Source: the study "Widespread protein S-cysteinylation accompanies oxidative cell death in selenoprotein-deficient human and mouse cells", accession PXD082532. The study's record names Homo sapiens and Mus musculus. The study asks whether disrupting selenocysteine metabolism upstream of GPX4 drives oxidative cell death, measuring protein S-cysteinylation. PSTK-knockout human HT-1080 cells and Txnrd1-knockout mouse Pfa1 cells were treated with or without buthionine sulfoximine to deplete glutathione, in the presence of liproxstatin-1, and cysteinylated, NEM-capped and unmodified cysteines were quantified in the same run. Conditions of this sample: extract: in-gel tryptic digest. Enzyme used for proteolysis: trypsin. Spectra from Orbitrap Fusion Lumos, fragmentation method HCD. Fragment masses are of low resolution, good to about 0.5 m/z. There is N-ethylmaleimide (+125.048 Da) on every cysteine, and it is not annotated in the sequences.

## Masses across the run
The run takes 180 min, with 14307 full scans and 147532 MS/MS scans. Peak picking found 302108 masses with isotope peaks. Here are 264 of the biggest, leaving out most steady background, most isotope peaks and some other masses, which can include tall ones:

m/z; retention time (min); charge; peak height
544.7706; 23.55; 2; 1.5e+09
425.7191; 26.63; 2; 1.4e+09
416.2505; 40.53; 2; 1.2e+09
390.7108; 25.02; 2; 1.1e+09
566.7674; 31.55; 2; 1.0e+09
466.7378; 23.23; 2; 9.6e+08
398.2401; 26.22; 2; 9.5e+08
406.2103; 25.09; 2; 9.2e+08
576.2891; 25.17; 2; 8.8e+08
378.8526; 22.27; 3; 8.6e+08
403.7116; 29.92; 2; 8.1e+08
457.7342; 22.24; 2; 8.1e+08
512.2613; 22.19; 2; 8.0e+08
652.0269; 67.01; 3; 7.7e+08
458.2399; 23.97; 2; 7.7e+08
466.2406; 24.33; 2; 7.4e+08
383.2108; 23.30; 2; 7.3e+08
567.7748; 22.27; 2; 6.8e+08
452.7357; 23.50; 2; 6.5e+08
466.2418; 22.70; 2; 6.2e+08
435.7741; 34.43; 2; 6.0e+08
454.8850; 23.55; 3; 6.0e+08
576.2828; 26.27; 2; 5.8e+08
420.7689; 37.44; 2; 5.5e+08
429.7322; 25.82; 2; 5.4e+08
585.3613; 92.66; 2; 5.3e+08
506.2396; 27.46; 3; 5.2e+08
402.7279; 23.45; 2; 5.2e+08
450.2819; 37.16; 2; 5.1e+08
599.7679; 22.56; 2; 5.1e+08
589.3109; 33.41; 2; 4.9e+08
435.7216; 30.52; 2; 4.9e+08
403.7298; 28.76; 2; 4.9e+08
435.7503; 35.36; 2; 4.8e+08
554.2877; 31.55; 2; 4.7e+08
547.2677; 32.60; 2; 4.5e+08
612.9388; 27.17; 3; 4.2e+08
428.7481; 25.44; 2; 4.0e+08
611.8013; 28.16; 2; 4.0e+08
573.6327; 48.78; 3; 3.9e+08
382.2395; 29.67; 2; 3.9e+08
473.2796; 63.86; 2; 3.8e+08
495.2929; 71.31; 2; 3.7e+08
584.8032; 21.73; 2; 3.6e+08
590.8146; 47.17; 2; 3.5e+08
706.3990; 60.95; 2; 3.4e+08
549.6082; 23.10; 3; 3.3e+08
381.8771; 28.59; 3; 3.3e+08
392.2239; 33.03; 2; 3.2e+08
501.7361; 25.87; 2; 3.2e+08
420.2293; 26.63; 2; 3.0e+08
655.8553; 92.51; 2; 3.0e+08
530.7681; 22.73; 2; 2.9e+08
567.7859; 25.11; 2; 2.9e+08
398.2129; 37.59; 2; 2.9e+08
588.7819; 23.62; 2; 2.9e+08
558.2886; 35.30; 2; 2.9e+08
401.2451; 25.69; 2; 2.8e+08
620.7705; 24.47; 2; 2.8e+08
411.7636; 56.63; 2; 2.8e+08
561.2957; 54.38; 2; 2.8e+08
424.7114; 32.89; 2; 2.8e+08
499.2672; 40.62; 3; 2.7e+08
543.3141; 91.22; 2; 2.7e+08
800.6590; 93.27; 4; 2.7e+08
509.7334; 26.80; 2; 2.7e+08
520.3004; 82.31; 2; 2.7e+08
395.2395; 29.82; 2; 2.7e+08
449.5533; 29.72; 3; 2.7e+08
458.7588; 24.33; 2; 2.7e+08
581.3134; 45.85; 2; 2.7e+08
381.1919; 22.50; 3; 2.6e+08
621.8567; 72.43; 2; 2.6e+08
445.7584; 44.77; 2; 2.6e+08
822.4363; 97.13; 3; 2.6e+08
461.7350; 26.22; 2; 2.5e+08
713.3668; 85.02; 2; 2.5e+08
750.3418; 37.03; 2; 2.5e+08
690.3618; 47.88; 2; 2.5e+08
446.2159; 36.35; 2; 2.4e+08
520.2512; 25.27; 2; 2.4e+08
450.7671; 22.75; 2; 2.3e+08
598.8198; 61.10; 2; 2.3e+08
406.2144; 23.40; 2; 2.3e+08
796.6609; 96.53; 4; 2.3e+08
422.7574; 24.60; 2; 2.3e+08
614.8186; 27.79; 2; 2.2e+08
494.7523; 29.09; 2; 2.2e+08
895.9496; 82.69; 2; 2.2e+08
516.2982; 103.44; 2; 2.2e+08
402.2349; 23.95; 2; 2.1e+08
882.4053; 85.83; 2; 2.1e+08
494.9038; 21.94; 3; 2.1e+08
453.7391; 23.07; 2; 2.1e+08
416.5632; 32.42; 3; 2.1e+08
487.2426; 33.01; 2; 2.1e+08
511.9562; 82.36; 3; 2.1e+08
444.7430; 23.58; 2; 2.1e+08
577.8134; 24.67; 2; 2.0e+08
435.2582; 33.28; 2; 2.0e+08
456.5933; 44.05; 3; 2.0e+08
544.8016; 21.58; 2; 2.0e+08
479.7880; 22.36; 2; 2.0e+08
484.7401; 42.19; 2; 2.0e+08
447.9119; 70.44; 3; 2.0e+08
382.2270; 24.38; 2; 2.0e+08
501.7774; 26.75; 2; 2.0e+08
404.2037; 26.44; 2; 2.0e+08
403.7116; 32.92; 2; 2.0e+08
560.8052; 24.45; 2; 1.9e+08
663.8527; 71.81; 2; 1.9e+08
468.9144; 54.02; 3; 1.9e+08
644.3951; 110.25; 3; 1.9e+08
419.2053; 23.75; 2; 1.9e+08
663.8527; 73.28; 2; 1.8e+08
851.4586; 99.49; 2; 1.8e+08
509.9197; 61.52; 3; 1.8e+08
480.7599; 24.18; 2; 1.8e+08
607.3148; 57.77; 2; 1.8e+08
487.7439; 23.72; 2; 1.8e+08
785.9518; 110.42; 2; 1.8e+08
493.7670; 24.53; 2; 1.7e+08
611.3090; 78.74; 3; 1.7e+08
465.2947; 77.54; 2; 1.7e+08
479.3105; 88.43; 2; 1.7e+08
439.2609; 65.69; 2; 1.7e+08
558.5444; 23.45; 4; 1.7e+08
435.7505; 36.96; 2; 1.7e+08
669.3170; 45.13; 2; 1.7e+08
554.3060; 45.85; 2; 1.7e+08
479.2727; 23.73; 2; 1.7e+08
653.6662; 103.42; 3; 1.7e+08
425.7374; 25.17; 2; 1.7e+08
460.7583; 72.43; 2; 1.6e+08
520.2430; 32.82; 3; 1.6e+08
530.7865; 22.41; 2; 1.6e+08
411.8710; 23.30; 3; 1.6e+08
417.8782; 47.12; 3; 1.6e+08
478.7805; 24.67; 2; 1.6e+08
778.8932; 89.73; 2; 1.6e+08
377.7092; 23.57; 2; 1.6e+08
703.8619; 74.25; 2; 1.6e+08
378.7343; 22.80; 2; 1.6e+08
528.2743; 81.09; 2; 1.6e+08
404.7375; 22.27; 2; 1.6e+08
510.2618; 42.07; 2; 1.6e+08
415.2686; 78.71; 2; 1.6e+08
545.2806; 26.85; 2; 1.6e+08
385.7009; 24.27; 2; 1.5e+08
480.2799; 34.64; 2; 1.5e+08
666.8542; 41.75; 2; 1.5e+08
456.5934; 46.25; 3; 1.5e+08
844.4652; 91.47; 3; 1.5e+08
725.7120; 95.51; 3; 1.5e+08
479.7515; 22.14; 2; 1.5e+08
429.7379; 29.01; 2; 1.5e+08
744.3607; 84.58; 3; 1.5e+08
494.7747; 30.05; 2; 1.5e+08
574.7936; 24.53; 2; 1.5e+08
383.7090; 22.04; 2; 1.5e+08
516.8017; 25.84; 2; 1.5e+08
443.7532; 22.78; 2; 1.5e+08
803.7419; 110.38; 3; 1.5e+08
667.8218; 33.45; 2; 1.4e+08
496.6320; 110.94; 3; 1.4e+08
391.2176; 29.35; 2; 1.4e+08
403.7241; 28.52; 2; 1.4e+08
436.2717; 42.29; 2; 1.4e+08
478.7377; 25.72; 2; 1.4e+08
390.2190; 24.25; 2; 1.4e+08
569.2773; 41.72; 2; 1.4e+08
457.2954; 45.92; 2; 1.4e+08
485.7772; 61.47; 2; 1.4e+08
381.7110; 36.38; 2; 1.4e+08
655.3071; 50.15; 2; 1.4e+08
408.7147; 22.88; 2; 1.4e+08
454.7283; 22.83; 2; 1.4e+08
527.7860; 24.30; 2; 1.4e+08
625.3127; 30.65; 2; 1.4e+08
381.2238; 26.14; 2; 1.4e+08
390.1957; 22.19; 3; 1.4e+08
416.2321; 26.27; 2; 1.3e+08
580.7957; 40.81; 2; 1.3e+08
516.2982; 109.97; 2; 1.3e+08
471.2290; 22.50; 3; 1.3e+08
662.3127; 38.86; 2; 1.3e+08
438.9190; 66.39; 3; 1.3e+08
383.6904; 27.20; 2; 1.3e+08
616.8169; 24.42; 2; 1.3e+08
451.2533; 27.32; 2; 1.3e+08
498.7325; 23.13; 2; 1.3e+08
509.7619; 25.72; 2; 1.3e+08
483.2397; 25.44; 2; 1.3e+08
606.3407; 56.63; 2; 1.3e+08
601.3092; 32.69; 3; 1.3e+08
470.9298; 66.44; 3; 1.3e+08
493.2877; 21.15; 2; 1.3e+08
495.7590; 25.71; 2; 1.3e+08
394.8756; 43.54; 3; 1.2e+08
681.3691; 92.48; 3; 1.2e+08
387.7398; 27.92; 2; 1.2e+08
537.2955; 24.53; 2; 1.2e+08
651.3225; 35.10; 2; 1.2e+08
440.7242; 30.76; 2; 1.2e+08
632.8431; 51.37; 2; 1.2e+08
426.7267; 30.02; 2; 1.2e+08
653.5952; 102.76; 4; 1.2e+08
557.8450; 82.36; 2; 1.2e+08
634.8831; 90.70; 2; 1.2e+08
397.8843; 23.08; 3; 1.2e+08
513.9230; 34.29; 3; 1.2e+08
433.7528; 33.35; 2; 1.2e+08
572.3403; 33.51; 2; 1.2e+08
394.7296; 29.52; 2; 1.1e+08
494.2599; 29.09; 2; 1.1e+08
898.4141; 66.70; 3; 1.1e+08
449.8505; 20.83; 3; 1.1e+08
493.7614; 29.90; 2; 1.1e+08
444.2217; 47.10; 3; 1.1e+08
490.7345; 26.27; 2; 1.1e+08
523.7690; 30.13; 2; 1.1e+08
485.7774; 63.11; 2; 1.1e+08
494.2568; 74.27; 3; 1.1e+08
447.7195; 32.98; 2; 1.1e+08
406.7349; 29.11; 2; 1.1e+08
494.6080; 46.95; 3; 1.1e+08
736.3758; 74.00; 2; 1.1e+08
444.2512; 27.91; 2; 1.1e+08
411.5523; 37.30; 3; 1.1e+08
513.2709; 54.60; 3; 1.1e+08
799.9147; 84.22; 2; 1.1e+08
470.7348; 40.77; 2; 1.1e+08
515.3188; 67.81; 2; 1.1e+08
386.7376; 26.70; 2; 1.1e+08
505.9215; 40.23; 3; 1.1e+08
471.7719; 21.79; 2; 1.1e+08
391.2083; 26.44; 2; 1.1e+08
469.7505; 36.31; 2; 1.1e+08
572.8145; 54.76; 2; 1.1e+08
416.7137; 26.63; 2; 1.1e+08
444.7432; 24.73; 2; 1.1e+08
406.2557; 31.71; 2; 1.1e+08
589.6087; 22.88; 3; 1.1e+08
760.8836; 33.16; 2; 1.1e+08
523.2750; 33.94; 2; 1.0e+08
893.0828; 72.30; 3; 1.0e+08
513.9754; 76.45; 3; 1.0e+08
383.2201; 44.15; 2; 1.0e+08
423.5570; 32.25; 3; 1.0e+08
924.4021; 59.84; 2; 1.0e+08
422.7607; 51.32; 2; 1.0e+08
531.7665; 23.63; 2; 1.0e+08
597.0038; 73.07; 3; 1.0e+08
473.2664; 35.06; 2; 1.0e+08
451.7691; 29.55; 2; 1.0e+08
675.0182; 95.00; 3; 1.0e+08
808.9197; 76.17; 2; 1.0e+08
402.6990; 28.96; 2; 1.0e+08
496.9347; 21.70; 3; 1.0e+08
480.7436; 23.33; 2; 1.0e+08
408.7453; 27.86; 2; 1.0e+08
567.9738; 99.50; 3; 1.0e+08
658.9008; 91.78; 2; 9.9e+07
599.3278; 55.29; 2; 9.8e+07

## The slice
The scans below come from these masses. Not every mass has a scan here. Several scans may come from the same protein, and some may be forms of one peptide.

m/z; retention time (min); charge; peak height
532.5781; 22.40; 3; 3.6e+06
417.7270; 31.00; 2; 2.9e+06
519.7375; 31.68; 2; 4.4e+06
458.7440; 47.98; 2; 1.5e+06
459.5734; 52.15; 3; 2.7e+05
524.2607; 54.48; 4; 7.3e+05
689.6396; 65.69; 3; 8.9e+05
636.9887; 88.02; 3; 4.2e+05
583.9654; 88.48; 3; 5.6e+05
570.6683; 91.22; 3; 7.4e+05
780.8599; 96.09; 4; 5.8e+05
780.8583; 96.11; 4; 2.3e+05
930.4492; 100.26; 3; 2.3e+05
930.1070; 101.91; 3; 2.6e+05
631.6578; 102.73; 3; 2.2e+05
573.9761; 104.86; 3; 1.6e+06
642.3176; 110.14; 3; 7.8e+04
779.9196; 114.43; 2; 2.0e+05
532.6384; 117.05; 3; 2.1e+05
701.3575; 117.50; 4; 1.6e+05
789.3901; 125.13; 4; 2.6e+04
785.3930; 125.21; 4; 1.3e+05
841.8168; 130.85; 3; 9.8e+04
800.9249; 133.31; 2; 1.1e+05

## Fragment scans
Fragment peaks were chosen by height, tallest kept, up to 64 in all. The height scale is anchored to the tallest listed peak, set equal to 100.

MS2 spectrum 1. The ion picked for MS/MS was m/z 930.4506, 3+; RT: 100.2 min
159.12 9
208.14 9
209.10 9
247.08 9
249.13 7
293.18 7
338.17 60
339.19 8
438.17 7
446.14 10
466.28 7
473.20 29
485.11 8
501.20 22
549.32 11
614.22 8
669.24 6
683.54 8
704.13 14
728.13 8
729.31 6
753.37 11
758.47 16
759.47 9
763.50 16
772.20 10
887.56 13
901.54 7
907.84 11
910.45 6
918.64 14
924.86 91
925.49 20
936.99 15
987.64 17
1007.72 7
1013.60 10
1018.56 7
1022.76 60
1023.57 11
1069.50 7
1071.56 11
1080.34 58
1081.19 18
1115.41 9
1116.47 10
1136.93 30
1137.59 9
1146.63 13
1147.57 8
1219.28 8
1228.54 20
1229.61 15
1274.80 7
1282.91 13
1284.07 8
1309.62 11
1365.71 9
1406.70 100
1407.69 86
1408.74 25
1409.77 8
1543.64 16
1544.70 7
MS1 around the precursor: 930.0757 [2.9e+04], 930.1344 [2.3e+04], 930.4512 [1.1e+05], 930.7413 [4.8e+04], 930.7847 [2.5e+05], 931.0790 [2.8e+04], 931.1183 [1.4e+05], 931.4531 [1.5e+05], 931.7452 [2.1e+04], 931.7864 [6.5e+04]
Peak labels:
758.47 → y6+
887.56 → y7+
1018.56 → y8+
1146.63 → y9+
1309.62 → y10+
1406.70 → y11+
704.13 → y11++
1543.64 → y12+
907.84 → y15++
1022.76 → y18++
1080.34 → y19++
1136.93 → y20++
1282.91 → y22++
763.50 → y12-H2O++
1013.60 → y18-H2O++
208.14 → b2-H2O+
209.10 → b2-NH3+
338.17 → b3-NH3+
501.20 → b4-NH3+
614.22 → b5-NH3+
901.54 → b8-NH3+
1116.47 → b11-NH3+
1365.71 → b13-H2O+
1007.72 → b18-H2O++
924.86 → parent-H2O+++
159.12 → imm. W
759.47 → y6+ isotope
1147.57 → y9+ isotope
1407.69 → y11+ isotope
1544.70 → y12+ isotope
Possible identities:
1) QPEYLDATGGTLHPYQMEGLNWLR (0.99)
Source protein: Chromodomain-helicase-DNA-binding protein 4 (CHD4, Q14839, Homo sapiens)

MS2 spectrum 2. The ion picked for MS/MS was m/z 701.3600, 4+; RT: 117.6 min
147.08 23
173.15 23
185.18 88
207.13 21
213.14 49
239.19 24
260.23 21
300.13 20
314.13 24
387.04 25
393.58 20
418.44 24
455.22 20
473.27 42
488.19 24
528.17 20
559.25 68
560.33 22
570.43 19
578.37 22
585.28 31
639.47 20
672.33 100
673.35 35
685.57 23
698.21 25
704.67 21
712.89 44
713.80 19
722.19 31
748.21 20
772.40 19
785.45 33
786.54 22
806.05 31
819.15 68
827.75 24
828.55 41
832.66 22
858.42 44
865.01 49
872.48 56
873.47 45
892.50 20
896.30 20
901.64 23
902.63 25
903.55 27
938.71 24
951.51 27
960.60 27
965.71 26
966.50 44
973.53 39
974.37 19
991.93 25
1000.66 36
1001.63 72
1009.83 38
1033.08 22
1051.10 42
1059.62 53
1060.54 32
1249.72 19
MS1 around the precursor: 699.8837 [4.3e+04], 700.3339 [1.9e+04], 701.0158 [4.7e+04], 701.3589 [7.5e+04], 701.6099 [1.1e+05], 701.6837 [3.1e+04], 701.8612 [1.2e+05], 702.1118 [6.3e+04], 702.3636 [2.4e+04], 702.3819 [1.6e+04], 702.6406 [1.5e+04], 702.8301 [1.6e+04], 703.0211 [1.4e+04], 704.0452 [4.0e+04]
Peak labels:
147.08 → y1+
260.23 → y2+
488.19 → y3+
559.25 → y4+
672.33 → y5+
785.45 → y6+
872.48 → y7+
1001.63 → y8+
1249.72 → y10+
1059.62 → y18++
213.14 → b2+
300.13 → b3+
712.89 → b13++
827.75 → b15++
901.64 → b16++
1009.83 → b18++
772.40 → b21+++
892.50 → b16-H2O++
1000.66 → b18-H2O++
185.18 → a2+
560.33 → y4+ isotope
673.35 → y5+ isotope
Possible identities:
1) VLSFTHPISFHSAETFESLLACLK (0.99)
Source protein: Sister chromatid cohesion protein PDS5 homolog B (PDS5B, Q9NTI5, Homo sapiens)

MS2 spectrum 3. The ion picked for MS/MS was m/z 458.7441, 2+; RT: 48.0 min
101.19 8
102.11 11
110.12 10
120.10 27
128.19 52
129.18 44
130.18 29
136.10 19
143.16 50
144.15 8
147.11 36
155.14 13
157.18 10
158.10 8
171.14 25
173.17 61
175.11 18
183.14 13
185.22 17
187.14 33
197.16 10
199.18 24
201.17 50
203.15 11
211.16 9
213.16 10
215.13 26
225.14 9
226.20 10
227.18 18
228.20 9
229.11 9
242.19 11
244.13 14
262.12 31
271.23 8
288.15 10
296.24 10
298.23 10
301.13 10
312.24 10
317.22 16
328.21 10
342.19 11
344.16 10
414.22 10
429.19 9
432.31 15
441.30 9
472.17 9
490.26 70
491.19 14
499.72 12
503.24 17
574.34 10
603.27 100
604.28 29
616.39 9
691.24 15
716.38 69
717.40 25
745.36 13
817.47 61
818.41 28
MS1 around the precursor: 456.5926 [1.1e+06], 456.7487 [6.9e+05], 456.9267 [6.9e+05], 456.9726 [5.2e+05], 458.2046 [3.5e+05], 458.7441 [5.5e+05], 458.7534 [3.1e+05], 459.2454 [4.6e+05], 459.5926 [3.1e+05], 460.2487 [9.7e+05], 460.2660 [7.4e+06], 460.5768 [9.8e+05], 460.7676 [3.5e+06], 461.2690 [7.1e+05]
Peak labels:
147.11 → y1+
262.12 → y2+
490.26 → y3+
603.27 → y4+
716.38 → y5+
817.47 → y6+
201.17 → b2+
244.13 → y2-H2O+
472.17 → y3-H2O+
183.14 → b2-H2O+
296.24 → b3-H2O+
173.17 → a2+
491.19 → y3+ isotope
604.28 → y4+ isotope
717.40 → y5+ isotope
818.41 → y6+ isotope
Possible identities:
1) VTILCDK (0.99)
Source protein: Polyadenylate-binding protein 2 (PABPN1, Q86U42, Homo sapiens) (or a close relative)

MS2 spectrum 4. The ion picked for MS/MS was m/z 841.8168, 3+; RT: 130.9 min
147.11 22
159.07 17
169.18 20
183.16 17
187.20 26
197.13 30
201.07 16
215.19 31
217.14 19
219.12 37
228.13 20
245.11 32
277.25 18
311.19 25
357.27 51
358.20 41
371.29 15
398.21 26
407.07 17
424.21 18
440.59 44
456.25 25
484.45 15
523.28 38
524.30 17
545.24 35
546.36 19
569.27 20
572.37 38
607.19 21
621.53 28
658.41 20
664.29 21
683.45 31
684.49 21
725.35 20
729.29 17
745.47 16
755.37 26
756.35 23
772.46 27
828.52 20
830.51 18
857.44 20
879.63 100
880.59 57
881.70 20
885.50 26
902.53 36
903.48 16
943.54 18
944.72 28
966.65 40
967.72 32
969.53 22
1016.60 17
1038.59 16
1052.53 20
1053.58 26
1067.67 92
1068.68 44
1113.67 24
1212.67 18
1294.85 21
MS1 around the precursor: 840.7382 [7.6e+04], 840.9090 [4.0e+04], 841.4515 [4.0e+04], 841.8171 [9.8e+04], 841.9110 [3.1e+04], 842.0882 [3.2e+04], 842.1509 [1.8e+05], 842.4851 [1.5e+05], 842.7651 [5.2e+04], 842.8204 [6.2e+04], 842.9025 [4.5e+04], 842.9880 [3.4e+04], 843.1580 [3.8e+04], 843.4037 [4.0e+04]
Peak labels:
147.11 → y1+
357.27 → y3+
456.25 → y4+
683.45 → y6+
879.63 → y8+
440.59 → y8++
966.65 → y9+
1067.67 → y10+
1294.85 → y12+
215.19 → b2+
572.37 → b5+
969.53 → b8+
197.13 → b2-H2O+
1212.67 → b10-NH3+
187.20 → a2+
159.07 → imm. W
880.59 → y8+ isotope
1068.68 → y10+ isotope
Possible identities:
1) ITPFLPNWFINITSPVINVPLK (0.99)
Source protein: Transmembrane protein 41B (TMEM41B, Q5BJD5, Homo sapiens)

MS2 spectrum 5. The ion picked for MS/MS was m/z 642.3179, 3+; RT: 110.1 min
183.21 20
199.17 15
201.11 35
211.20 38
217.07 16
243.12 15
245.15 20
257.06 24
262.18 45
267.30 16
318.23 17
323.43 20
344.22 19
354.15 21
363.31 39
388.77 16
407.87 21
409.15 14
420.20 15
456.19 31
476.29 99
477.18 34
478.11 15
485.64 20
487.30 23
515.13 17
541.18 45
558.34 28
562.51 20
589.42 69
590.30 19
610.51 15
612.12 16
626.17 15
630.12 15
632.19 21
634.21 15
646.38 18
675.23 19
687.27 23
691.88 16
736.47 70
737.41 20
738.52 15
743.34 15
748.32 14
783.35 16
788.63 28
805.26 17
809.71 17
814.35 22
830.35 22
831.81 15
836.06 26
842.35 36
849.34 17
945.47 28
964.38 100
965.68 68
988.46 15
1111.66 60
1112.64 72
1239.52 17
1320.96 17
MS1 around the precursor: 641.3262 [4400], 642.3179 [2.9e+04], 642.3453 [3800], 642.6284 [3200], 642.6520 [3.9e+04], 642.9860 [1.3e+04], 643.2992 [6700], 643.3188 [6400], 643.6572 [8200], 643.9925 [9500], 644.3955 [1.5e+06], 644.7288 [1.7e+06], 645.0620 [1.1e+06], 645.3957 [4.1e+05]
Peak labels:
363.31 → y3+
476.29 → y4+
589.42 → y5+
736.47 → y6+
964.38 → y7+
1111.66 → y8+
748.32 → y12++
262.18 → b2+
487.30 → b5+
558.34 → b6+
814.35 → b8+
407.87 → b8++
245.15 → b2-NH3+
477.18 → y4+ isotope
590.30 → y5+ isotope
737.41 → y6+ isotope
Possible identities:
1) FNAPGAQQFCFLLSTR (0.99)
Source protein: Chromodomain-helicase-DNA-binding protein 4 (CHD4, Q14839, Homo sapiens) (or a close relative)

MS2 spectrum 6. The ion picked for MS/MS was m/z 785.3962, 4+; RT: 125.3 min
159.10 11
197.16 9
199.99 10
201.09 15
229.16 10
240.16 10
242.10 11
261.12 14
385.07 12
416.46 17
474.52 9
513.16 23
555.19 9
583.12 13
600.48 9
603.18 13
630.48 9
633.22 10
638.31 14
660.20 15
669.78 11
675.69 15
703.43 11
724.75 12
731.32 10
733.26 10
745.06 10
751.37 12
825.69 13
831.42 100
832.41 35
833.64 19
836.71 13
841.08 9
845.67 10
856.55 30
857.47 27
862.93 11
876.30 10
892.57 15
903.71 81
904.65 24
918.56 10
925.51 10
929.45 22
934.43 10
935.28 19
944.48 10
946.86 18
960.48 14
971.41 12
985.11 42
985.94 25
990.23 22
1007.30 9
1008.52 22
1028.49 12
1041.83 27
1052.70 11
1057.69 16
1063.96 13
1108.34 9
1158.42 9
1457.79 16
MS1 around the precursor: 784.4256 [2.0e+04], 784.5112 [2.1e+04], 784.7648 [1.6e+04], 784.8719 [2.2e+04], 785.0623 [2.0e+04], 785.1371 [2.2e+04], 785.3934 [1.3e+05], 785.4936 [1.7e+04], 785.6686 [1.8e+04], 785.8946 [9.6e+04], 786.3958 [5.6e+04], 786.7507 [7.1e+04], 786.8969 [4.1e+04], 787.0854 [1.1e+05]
Peak labels:
261.12 → y2+
633.22 → y5+
831.42 → y7+
416.46 → y7++
944.48 → y8+
1057.69 → y9+
876.30 → y22+++
385.07 → b4+
513.16 → b5+
985.11 → b17++
1041.83 → b18++
583.12 → b6-NH3+
724.75 → b13++ or y12++
903.71 → y15++ or b16++
960.48 → y16++ or b25+++
159.10 → imm. W
832.41 → y7+ isotope
Possible identities:
1) [+26.0157]-DGDAQSLKEHLIDELDYILLPTEGWNK (0.65)
Source protein: Ubiquitin carboxyl-terminal hydrolase 15 (USP15, Q9Y4E8, Homo sapiens), if the peptide is right

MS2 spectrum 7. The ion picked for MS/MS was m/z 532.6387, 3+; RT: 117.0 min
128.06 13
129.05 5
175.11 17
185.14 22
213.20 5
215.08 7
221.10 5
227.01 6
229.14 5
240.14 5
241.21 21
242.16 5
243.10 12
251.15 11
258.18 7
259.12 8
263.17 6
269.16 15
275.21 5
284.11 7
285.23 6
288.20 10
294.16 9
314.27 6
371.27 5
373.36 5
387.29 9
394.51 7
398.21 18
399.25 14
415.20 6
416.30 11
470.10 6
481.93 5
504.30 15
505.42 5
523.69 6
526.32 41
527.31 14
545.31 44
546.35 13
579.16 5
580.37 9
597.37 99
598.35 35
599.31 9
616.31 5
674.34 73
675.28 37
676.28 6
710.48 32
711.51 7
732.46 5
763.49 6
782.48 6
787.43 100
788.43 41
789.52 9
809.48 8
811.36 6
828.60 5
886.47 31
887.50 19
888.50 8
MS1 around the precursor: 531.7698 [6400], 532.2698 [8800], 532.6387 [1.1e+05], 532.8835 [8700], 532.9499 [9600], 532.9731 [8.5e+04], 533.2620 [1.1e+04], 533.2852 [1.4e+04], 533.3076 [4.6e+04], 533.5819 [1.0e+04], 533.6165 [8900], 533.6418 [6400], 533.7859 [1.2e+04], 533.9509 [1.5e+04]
Peak labels:
175.11 → y1+
288.20 → y2+
416.30 → y3+
545.31 → y4+
674.34 → y5+
787.43 → y6+
886.47 → y7+
269.16 → b2+
398.21 → b3+
597.37 → b5+
710.48 → b6+
809.48 → b7+
251.15 → b2-H2O+
580.37 → b5-NH3+
128.06 → a1+
241.21 → a2+
526.32 → b4+ or b9++
546.35 → y4+ isotope
598.35 → b5+ isotope
675.28 → y5+ isotope
788.43 → y6+ isotope
887.50 → y7+ isotope
Possible identities:
1) [+42.0106]-LLEQALVIEEQLR (0.85)
Source protein: Chromodomain-helicase-DNA-binding protein 4 (CHD4, Q14839, Homo sapiens) (or a close relative)

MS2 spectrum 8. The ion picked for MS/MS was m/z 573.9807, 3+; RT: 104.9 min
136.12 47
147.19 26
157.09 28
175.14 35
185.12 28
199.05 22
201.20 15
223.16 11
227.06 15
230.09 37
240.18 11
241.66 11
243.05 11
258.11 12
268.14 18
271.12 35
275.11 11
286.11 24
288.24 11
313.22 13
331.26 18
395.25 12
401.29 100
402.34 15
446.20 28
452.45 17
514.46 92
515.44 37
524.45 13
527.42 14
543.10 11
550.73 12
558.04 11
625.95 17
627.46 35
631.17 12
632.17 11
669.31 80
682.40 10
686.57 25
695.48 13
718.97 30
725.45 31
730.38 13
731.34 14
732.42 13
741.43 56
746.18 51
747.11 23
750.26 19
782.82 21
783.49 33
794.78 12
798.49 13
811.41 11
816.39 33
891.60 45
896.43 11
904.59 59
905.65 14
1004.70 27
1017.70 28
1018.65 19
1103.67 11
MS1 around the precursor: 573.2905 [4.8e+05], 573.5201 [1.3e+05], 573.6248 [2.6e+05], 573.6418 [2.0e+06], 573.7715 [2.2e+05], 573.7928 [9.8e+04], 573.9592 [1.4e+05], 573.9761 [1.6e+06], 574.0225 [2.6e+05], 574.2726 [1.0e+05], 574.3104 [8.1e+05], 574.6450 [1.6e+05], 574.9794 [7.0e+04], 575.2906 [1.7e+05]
Peak labels:
175.14 → y1+
288.24 → y2+
401.29 → y3+
201.20 → y3++
514.46 → y4+
627.46 → y5+
741.43 → y6+
904.59 → y7+
1017.70 → y8+
631.17 → y10++
695.48 → y11++
746.18 → y12++
230.09 → b2+
331.26 → b3+
816.39 → b7+
157.09 → y1-H2O+
686.57 → y11-H2O++
313.22 → b3-H2O+
136.12 → imm. Y
402.34 → y3+ isotope
515.44 → y4+ isotope
905.65 → y7+ isotope
1018.65 → y8+ isotope
Possible identities:
1) NN[+0.9840]TEDKLYNLLLLR (0.60)
2) N[+0.9840]NTEDKLYNLLLLR (0.40)
Same sequence; the site is what is uncertain.
Source protein: Ubiquitin carboxyl-terminal hydrolase 15 (USP15, Q9Y4E8, Homo sapiens)

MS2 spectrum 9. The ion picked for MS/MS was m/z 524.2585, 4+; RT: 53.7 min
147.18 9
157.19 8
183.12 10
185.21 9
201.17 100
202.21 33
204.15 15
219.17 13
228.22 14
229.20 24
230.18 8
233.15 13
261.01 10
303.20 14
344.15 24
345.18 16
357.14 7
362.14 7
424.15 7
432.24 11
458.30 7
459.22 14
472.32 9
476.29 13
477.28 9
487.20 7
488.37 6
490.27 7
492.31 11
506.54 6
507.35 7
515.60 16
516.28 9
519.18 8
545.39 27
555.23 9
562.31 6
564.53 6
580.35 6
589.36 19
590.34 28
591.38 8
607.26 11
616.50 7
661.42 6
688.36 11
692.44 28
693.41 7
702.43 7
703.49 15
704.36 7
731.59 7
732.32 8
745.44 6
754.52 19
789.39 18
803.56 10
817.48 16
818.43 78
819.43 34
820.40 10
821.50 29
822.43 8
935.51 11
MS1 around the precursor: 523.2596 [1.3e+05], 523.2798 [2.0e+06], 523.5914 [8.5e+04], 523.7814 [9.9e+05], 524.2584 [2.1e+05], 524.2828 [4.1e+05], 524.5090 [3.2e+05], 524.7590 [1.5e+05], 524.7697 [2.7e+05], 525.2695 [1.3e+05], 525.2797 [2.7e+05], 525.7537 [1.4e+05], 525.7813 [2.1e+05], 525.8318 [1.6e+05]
Peak labels: none
Possible identities: no confident match

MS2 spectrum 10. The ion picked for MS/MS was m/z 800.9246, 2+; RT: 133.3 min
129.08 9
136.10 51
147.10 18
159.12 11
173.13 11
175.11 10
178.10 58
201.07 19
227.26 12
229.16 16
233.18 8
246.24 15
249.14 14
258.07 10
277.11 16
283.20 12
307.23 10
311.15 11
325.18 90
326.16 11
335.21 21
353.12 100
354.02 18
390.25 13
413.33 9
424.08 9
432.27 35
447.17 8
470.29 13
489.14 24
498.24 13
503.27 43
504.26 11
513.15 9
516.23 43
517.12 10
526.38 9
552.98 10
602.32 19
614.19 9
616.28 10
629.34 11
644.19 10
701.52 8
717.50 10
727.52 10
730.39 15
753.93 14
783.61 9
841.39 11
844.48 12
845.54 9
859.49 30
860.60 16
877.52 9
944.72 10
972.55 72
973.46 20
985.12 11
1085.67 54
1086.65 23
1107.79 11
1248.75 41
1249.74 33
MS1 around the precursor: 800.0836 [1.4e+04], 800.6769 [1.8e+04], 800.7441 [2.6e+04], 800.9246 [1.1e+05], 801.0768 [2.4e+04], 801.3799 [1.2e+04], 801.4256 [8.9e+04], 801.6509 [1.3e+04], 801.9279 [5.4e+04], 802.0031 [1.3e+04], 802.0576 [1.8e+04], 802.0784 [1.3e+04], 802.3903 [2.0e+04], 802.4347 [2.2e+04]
Peak labels:
147.10 → y1+
246.24 → y2+
432.27 → y3+
503.27 → y4+
730.39 → y6+
859.49 → y7+
972.55 → y8+
1085.67 → y9+
1248.75 → y10+
353.12 → b2+
516.23 → b3+
629.34 → b4+
129.08 → y1-H2O+
229.16 → y2-NH3+
335.21 → b2-H2O+
498.24 → b3-H2O+
178.10 → a1+
325.18 → a2+
136.10 → imm. Y
159.12 → imm. W
354.02 → b2+ isotope
504.26 → y4+ isotope
517.12 → b3+ isotope
860.60 → y7+ isotope
973.46 → y8+ isotope
1086.65 → y9+ isotope
1249.74 → y10+ isotope
Possible identities:
1) [+42.0106]-YFYLLENLAWVK (0.55)
2) [+42.0106]-YFYLLENIAWVK (0.20)
I/L variants: identical fragment masses.
Source protein: Sister chromatid cohesion protein PDS5 homolog B (PDS5B, Q9NTI5, Homo sapiens) (or a close relative), if the peptide is right

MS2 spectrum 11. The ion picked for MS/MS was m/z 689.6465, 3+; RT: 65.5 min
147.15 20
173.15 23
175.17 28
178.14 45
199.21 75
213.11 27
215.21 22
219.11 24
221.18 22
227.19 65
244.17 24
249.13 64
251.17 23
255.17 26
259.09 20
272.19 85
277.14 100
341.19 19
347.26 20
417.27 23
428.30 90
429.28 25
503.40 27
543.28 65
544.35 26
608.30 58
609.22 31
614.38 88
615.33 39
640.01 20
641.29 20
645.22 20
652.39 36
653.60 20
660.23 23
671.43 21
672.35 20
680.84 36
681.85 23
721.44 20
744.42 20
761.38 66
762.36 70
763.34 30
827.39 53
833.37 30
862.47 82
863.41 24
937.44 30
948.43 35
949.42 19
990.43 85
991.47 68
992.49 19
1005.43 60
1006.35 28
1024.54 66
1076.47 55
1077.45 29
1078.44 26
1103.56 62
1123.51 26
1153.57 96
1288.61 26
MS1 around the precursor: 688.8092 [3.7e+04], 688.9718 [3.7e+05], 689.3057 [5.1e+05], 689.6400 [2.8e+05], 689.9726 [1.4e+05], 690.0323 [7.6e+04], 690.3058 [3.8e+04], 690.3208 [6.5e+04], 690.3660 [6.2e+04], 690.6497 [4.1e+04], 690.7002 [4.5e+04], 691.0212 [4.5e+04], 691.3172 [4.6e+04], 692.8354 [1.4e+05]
Peak labels:
175.17 → y1+
272.19 → y2+
428.30 → y4+
543.28 → y5+
614.38 → y6+
761.38 → y7+
862.47 → y8+
251.17 → b2+
608.30 → b4+
762.36 → b6+
833.37 → b7+
417.27 → b7++
948.43 → b8+
1005.43 → b9+
503.40 → b9++
1076.47 → b10+
255.17 → y2-NH3+
721.44 → y15-H2O++
744.42 → y7-NH3+ or b6-H2O+
1288.61 → y13-NH3+ or b12-H2O+
429.28 → y4+ isotope
544.35 → y5+ isotope
615.33 → y6+ isotope
763.34 → b6+ isotope
863.41 → y8+ isotope
949.42 → b8+ isotope
1006.35 → b9+ isotope
1077.45 → b10+ isotope
Possible identities:
1) HLCEPGADGAETFADGVPR (0.99)
Source protein: Chromodomain-helicase-DNA-binding protein 4 (CHD4, Q14839, Homo sapiens) (or a close relative)

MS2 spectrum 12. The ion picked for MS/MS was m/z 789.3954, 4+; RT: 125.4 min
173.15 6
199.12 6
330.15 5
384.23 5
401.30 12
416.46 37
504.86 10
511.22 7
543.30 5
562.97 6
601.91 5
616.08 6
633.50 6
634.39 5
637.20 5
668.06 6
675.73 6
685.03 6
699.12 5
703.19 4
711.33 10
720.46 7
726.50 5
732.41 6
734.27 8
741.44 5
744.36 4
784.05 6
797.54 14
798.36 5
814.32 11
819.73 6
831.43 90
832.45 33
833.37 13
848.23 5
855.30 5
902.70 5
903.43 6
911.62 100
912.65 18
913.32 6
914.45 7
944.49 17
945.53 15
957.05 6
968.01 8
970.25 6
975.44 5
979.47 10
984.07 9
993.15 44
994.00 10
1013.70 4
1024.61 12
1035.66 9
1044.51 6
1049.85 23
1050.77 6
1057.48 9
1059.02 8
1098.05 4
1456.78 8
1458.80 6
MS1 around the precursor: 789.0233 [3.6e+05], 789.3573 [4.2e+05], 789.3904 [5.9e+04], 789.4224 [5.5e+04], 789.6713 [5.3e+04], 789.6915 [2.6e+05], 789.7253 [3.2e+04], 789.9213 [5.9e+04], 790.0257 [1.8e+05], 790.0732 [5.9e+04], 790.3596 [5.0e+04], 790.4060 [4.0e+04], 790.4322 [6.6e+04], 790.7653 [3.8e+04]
Peak labels: none
Possible identities: no confident match

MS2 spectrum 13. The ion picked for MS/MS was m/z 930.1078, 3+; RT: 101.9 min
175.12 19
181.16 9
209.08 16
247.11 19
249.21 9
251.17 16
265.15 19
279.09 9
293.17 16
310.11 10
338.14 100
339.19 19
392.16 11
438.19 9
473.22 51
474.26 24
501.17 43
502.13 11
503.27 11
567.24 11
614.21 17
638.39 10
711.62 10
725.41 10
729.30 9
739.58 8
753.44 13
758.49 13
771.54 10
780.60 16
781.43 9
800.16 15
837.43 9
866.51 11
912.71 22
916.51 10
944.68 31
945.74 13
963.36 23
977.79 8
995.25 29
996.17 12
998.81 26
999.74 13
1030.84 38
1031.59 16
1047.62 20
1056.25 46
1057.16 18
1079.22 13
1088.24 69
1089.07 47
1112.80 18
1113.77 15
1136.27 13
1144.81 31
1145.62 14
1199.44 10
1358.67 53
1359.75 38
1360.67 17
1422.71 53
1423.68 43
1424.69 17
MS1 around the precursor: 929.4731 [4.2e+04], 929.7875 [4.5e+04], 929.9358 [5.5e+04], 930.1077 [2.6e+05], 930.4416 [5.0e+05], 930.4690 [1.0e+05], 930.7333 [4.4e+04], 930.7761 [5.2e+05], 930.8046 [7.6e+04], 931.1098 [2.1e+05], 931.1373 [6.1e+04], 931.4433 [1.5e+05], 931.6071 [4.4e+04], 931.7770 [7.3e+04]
Peak labels:
175.12 → y1+
474.26 → y3+
758.49 → y6+
1422.71 → y11+
780.60 → y12++
944.68 → y16++
995.25 → y17++
1030.84 → y18++
1088.24 → y19++
1144.81 → y20++
209.08 → b2+
338.14 → b3+
501.17 → b4+
614.21 → b5+
729.30 → b6+
771.54 → y12-H2O++
181.16 → a2+
310.11 → a3+
473.22 → a4+
502.13 → b4+ isotope
1423.68 → y11+ isotope
Possible identities:
1) [-17.0265]-QPEYLDATGGTLHPYQM[+15.9949]EGLNWLR (0.99)
Source protein: Chromodomain-helicase-DNA-binding protein 4 (CHD4, Q14839, Homo sapiens)

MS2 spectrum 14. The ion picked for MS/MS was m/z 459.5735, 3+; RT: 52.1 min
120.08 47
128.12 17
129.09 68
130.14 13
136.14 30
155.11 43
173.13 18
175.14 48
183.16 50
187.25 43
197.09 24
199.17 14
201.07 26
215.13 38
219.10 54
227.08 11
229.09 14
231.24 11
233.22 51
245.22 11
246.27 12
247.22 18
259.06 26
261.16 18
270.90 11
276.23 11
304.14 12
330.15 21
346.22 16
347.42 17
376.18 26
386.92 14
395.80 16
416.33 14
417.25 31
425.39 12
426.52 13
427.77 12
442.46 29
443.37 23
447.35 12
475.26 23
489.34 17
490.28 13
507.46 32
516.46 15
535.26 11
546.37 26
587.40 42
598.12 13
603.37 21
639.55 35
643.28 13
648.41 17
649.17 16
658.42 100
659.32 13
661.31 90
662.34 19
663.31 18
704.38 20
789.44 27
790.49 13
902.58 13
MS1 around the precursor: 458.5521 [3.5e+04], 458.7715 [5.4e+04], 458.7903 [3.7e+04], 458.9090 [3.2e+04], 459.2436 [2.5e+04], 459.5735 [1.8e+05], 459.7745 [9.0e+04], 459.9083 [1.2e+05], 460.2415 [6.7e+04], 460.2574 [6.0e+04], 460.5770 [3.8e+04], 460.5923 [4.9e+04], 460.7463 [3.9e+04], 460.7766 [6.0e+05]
Peak labels:
175.14 → y1+
304.14 → y2+
417.25 → y3+
546.37 → y4+
661.31 → y5+
789.44 → y6+
902.58 → y7+
516.46 → y8++
598.12 → y9++
183.16 → b2+
346.22 → b3+
475.26 → b4+
416.33 → b7++
155.11 → a2+
136.14 → imm. Y
662.34 → y5+ isotope
790.49 → y6+ isotope
Possible identities:
1) [+26.0157]-VGYELKDEIER (0.85)
Source protein: U4/U6 small nuclear ribonucleoprotein Prp31 (PRPF31, Q8WWY3, Homo sapiens)

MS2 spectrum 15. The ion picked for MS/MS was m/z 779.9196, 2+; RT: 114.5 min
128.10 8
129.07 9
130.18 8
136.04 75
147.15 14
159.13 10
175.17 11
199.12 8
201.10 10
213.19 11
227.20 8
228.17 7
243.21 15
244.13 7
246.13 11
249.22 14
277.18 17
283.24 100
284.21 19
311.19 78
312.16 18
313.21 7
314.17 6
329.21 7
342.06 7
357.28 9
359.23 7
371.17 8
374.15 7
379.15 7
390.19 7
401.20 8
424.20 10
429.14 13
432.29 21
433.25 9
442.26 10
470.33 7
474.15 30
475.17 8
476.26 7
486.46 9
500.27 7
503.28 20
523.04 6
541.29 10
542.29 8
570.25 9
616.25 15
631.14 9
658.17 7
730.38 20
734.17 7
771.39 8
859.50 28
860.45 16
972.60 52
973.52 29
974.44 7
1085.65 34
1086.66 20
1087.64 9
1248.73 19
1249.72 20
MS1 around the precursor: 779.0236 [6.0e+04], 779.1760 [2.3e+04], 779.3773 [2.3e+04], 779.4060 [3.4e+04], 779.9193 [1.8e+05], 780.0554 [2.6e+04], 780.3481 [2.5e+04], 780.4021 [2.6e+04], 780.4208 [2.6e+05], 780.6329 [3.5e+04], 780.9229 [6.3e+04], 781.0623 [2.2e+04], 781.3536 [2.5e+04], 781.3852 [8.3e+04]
Peak labels:
147.15 → y1+
246.13 → y2+
432.29 → y3+
503.28 → y4+
730.38 → y6+
859.50 → y7+
972.60 → y8+
1085.65 → y9+
1248.73 → y10+
311.19 → b2+
474.15 → b3+
129.07 → y1-H2O+
570.25 → b4-NH3+
283.24 → a2+
159.13 → imm. W
433.25 → y3+ isotope
475.17 → b3+ isotope
860.45 → y7+ isotope
973.52 → y8+ isotope
1086.66 → y9+ isotope
Possible identities:
1) YFYLLENLAWVK (0.50)
2) YFYLLENIAWVK (0.50)
I/L variants: identical fragment masses.
Source protein: Sister chromatid cohesion protein PDS5 homolog B (PDS5B, Q9NTI5, Homo sapiens) (or a close relative)

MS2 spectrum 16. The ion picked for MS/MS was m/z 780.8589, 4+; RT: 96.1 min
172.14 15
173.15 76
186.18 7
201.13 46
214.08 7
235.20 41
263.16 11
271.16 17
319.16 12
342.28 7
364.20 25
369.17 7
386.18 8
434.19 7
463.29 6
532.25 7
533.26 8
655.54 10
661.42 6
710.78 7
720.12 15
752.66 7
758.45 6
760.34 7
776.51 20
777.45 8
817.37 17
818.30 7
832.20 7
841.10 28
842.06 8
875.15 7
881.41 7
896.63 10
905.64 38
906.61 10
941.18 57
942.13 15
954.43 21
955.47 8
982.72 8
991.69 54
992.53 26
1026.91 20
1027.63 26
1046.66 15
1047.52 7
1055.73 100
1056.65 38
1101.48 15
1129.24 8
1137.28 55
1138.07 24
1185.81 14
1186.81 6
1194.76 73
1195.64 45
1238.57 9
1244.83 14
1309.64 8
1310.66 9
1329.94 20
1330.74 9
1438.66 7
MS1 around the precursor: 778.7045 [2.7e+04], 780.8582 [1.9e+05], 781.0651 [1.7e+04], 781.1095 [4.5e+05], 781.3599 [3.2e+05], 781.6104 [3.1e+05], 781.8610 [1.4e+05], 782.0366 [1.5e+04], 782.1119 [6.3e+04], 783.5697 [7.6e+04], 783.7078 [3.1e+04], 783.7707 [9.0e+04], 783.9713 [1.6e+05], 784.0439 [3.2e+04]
Peak labels:
532.25 → y5+
760.34 → y6+
817.37 → y7+
954.43 → y8+
1101.48 → y9+
1238.57 → y10+
1309.64 → y11+
1438.66 → y12+
720.12 → y12++
841.10 → y14++
905.64 → y15++
941.18 → y16++
991.69 → y17++
661.42 → y17+++
1026.91 → y18++
1055.73 → y19++
1137.28 → y20++
758.45 → y20+++
1194.76 → y21++
1329.94 → y24++
201.13 → b2+
364.20 → b3+
463.29 → b4+
271.16 → y2-H2O+
896.63 → y15-H2O++
1046.66 → y19-H2O++
1185.81 → y21-H2O++
173.15 → a2+
655.54 → y11++ or y17-H2O+++
818.30 → y7+ isotope
955.47 → y8+ isotope
Possible identities:
1) SIYVGNVDYGATAEELEAHFHGCGSVNR (0.99)
Source protein: Polyadenylate-binding protein 2 (PABPN1, Q86U42, Homo sapiens) (or a close relative)

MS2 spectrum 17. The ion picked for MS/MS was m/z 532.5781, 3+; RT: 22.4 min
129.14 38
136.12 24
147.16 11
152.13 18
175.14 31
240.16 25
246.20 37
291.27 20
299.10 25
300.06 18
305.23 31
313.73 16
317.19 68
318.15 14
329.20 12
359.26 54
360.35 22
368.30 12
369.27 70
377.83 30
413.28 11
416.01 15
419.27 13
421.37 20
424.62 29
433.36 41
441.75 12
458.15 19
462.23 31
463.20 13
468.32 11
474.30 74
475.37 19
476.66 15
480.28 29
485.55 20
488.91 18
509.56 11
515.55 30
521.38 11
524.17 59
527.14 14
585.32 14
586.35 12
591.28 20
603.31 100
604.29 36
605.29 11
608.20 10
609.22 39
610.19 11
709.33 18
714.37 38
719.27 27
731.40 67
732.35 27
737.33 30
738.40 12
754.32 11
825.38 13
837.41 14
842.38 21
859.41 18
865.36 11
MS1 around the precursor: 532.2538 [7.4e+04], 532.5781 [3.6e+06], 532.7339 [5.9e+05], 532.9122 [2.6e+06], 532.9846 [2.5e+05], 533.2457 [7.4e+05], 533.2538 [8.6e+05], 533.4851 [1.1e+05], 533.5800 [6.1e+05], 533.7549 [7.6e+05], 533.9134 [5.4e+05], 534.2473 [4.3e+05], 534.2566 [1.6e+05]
Peak labels:
175.14 → y1+
246.20 → y2+
359.26 → y3+
474.30 → y4+
603.31 → y5+
731.40 → y6+
859.41 → y7+
317.19 → b2+
480.28 → b3+
609.22 → b4+
305.23 → b4++
737.33 → b5+
369.27 → b5++
865.36 → b6+
433.36 → b6++
585.32 → y5-H2O+
842.38 → y7-NH3+
462.23 → b3-H2O+
591.28 → b4-H2O+
719.27 → b5-H2O+
152.13 → a1+
136.12 → imm. Y
463.20 → b3-H2O+ isotope
475.37 → y4+ isotope
604.29 → y5+ isotope
610.19 → b4+ isotope
732.35 → y6+ isotope
738.40 → b5+ isotope
Possible identities:
1) [+42.0106]-HHYEQQQEDLAR (0.80)
Source protein: Chromodomain-helicase-DNA-binding protein 4 (CHD4, Q14839, Homo sapiens) (or a close relative), if the peptide is right

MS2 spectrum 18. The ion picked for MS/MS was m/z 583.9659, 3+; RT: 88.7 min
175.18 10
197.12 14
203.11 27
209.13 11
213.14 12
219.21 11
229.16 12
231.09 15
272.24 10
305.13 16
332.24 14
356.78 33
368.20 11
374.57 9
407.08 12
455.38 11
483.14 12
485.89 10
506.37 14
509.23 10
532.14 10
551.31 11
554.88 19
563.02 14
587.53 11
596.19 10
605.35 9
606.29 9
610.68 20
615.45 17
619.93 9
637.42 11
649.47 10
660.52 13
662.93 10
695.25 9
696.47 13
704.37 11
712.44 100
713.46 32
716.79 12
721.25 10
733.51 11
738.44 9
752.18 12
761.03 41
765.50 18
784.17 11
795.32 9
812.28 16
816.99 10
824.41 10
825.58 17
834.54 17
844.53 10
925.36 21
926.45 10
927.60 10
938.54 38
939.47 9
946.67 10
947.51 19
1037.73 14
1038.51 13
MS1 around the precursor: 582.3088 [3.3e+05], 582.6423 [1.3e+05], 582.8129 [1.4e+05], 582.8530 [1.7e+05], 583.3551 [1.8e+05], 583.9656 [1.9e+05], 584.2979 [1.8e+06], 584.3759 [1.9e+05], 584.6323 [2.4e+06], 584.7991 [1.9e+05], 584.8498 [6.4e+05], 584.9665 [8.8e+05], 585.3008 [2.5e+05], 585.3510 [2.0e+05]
Peak labels:
175.18 → y1+
615.45 → y4+
712.44 → y5+
356.78 → y5++
825.58 → y6+
938.54 → y7+
1037.73 → y8+
231.09 → b2+
812.28 → b7+
925.36 → b8+
213.14 → b2-H2O+
203.11 → a2+
695.25 → b6-H2O+ or y5-NH3+
713.46 → y5+ isotope
926.45 → b8+ isotope
939.47 → y7+ isotope
Possible identities:
1) TEDTEHVIIPVCLR (0.99)
Source protein: Ubiquitin carboxyl-terminal hydrolase 15 (USP15, Q9Y4E8, Homo sapiens)

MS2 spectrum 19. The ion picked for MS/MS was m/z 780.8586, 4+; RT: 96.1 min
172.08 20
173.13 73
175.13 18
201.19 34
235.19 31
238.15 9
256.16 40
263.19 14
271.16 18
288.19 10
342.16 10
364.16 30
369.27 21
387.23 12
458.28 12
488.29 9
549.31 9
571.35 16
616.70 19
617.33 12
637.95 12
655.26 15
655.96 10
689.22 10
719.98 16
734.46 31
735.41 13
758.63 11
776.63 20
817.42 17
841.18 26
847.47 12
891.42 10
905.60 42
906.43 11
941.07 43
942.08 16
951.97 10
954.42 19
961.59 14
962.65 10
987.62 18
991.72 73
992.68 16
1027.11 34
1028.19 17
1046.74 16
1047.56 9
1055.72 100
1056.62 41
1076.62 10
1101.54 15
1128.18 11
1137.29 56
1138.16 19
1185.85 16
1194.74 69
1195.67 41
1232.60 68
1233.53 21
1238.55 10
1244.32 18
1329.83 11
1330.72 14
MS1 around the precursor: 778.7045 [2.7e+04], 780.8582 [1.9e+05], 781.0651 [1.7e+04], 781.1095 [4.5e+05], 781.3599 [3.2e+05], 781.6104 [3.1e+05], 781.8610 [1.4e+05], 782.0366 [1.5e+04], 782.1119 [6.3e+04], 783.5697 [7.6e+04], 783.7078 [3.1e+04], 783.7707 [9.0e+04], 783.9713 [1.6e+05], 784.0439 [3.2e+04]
The same precursor as scan 16 and at about the same time. The peaks in common include scan 16's y16++, y17++, y18++, y19++, y20++, y20+++, y21++ and y24++.
Peak labels:
175.13 → y1+
238.15 → y4++
817.42 → y7+
954.42 → y8+
1101.54 → y9+
1238.55 → y10+
719.98 → y12++
841.18 → y14++
905.60 → y15++
941.07 → y16++
991.72 → y17++
1027.11 → y18++
1055.72 → y19++
1137.29 → y20++
758.63 → y20+++
1194.74 → y21++
1244.32 → y22++
1329.83 → y24++
201.19 → b2+
364.16 → b3+
271.16 → y2-H2O+
458.28 → y4-NH3+
1128.18 → y20-H2O++
617.33 → b6-NH3+
173.13 → a2+
Possible identities:
1) SIYVGNVDYGATAEELEAHFHGCGSVNR (0.99)
Source protein: Polyadenylate-binding protein 2 (PABPN1, Q86U42, Homo sapiens) (or a close relative)

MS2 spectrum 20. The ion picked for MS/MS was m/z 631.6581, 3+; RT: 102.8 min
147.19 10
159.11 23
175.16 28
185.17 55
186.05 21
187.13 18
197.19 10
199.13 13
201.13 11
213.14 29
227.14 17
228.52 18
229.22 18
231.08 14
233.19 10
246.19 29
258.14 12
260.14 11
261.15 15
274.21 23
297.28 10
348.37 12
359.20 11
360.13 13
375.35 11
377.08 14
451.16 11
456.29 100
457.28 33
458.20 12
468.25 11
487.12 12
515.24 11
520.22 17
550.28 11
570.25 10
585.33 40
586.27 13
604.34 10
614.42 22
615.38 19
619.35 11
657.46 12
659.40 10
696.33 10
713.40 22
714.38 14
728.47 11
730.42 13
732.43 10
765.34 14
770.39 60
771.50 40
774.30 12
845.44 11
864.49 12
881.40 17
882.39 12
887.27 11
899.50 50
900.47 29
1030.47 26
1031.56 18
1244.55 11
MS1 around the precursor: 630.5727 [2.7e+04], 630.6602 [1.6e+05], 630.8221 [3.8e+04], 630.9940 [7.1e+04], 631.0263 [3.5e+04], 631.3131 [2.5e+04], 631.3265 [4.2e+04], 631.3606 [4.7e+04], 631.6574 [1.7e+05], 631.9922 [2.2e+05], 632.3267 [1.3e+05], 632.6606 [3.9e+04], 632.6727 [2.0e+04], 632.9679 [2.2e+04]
Peak labels:
175.16 → y1+
246.19 → y2+
359.20 → y3+
456.29 → y4+
585.33 → y5+
713.40 → y6+
770.39 → y7+
899.50 → y8+
1030.47 → y9+
1244.55 → y11+
213.14 → b2+
696.33 → y6-NH3+
468.25 → b4-H2O+
732.43 → b6-H2O+
845.44 → b7-H2O+
185.17 → a2+
159.11 → imm. W
457.28 → y4+ isotope
586.27 → y5+ isotope
900.47 → y8+ isotope
1031.56 → y9+ isotope
Possible identities:
1) LVSWYTLMEGQEPIAR (0.99)
Source protein: Ubiquitin carboxyl-terminal hydrolase 15 (USP15, Q9Y4E8, Homo sapiens)

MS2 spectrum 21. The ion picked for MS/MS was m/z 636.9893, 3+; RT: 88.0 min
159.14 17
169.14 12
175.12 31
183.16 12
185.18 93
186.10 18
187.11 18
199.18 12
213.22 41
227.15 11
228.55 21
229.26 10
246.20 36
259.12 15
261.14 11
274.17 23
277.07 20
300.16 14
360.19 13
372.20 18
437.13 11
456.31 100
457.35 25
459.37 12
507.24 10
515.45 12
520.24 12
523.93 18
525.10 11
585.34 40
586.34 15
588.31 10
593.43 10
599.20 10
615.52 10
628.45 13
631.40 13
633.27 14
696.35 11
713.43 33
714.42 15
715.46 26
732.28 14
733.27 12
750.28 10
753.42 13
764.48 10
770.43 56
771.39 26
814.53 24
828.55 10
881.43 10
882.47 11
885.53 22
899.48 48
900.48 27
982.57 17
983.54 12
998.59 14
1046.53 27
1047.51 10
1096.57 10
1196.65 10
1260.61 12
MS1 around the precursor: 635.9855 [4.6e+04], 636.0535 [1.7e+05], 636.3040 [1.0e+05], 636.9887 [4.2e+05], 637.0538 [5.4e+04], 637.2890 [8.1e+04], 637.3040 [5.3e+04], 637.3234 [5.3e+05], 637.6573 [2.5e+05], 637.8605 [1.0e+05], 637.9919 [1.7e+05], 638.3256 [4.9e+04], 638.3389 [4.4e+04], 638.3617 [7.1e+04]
Compared with scan 20, this peptide measures about 15.99 Da heavier. Recurring here: scan 20's b2+, y1+, y2+, y4+, y5+, y6+, y7+ and y8+. Moved by the same mass: that scan's y9+ to 1046.53, y11+ to 1260.61.
Peak labels:
175.12 → y1+
246.20 → y2+
456.31 → y4+
585.34 → y5+
713.43 → y6+
770.43 → y7+
899.48 → y8+
1046.53 → y9+
523.93 → y9++
1260.61 → y11+
213.22 → b2+
300.16 → b3+
750.28 → b6+
1196.65 → b10+
696.35 → y6-NH3+
753.42 → y7-NH3+
881.43 → y8-H2O+
882.47 → y8-NH3+
185.18 → a2+
159.14 → imm. W
457.35 → y4+ isotope
586.34 → y5+ isotope
714.42 → y6+ isotope
771.39 → y7+ isotope
900.48 → y8+ isotope
1047.51 → y9+ isotope
Possible identities:
1) LVSWYTLM[+15.9949]EGQEPIAR (0.99)
Source protein: Ubiquitin carboxyl-terminal hydrolase 15 (USP15, Q9Y4E8, Homo sapiens)

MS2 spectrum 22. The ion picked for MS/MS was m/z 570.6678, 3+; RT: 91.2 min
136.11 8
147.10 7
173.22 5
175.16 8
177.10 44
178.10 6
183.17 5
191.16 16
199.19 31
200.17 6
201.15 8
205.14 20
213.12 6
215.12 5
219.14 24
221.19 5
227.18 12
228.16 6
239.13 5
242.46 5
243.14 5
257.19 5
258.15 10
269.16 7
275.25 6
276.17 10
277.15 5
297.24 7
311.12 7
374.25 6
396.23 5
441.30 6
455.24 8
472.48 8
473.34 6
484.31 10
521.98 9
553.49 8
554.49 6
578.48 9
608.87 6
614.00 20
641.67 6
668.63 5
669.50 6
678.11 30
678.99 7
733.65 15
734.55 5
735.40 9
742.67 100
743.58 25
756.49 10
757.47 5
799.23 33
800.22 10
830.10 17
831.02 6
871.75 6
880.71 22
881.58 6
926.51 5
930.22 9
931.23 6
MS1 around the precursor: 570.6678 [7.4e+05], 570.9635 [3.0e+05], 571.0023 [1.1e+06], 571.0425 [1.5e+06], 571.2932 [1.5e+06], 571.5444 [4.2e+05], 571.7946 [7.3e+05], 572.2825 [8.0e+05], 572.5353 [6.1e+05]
Peak labels:
175.16 → y1+
472.48 → y7++
521.98 → y8++
578.48 → y9++
614.00 → y10++
678.11 → y11++
742.67 → y12++
799.23 → y13++
227.18 → b2+
484.31 → b4+
880.71 → b8+
733.65 → y12-H2O++
199.19 → a2+
881.58 → b8+ isotope
Possible identities:
1) LLEQALVIEEQLRR (0.99)
Source protein: Chromodomain-helicase-DNA-binding protein 4 (CHD4, Q14839, Homo sapiens) (or a close relative)

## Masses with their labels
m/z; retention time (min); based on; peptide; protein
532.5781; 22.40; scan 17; [+42.0106]-HHYEQQQEDLAR (uncertain); CHD4 (or a close relative), if the peptide is right
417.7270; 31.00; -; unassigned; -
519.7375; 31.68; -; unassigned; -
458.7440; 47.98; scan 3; VTILCDK; PABPN1 (or a close relative)
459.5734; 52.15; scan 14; [+26.0157]-VGYELKDEIER; PRPF31
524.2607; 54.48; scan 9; unassigned; -
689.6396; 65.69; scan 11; HLCEPGADGAETFADGVPR; CHD4 (or a close relative)
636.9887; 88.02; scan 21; LVSWYTLM[+15.9949]EGQEPIAR; USP15
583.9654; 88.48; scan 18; TEDTEHVIIPVCLR; USP15
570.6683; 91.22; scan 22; LLEQALVIEEQLRR; CHD4 (or a close relative)
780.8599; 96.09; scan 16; SIYVGNVDYGATAEELEAHFHGCGSVNR; PABPN1 (or a close relative)
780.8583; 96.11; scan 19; SIYVGNVDYGATAEELEAHFHGCGSVNR; PABPN1 (or a close relative)
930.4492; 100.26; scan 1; QPEYLDATGGTLHPYQMEGLNWLR; CHD4
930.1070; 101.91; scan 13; [-17.0265]-QPEYLDATGGTLHPYQM[+15.9949]EGLNWLR; CHD4
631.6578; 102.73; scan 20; LVSWYTLMEGQEPIAR; USP15
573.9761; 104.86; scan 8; NN[+0.9840]TEDKLYNLLLLR (site uncertain); USP15
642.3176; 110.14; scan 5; FNAPGAQQFCFLLSTR; CHD4 (or a close relative)
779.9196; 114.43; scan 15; YFYLLENLAWVK (I or L uncertain); PDS5B (or a close relative)
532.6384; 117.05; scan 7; [+42.0106]-LLEQALVIEEQLR; CHD4 (or a close relative)
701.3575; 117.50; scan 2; VLSFTHPISFHSAETFESLLACLK; PDS5B
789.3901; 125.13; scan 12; unassigned; -
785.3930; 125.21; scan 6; [+26.0157]-DGDAQSLKEHLIDELDYILLPTEGWNK (uncertain); USP15, if the peptide is right
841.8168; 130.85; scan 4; ITPFLPNWFINITSPVINVPLK; TMEM41B
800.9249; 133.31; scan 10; [+42.0106]-YFYLLENLAWVK (uncertain); PDS5B (or a close relative), if the peptide is right

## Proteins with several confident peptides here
- Scans 1, 5, 7, 11, 13 and 22: 5 peptides of Chromodomain-helicase-DNA-binding protein 4 (CHD4, Q14839, Homo sapiens). These scans cover residues 715-738, 1112-1127, 1466-1484 and 1788-1801 of its 1912 residues. 4 of the peptides could also come from a close relative. Scan 17 may belong here too.
- Scans 2 and 15: 2 peptides of Sister chromatid cohesion protein PDS5 homolog B (PDS5B, Q9NTI5, Homo sapiens). These scans cover residues 128-139 and 655-678 of its 1447 residues. 1 of the peptides could also come from a close relative. Scan 10 may belong here too.
- Scans 3, 16 and 19: 2 peptides of Polyadenylate-binding protein 2 (PABPN1, Q86U42, Homo sapiens). These scans cover residues 173-207 of its 306 residues. Each could also come from a close relative.
- Scans 8, 18, 20 and 21: 3 peptides of Ubiquitin carboxyl-terminal hydrolase 15 (USP15, Q9Y4E8, Homo sapiens). These scans cover residues 100-115, 559-572 and 600-613 of its 981 residues. Scan 6 may belong here too.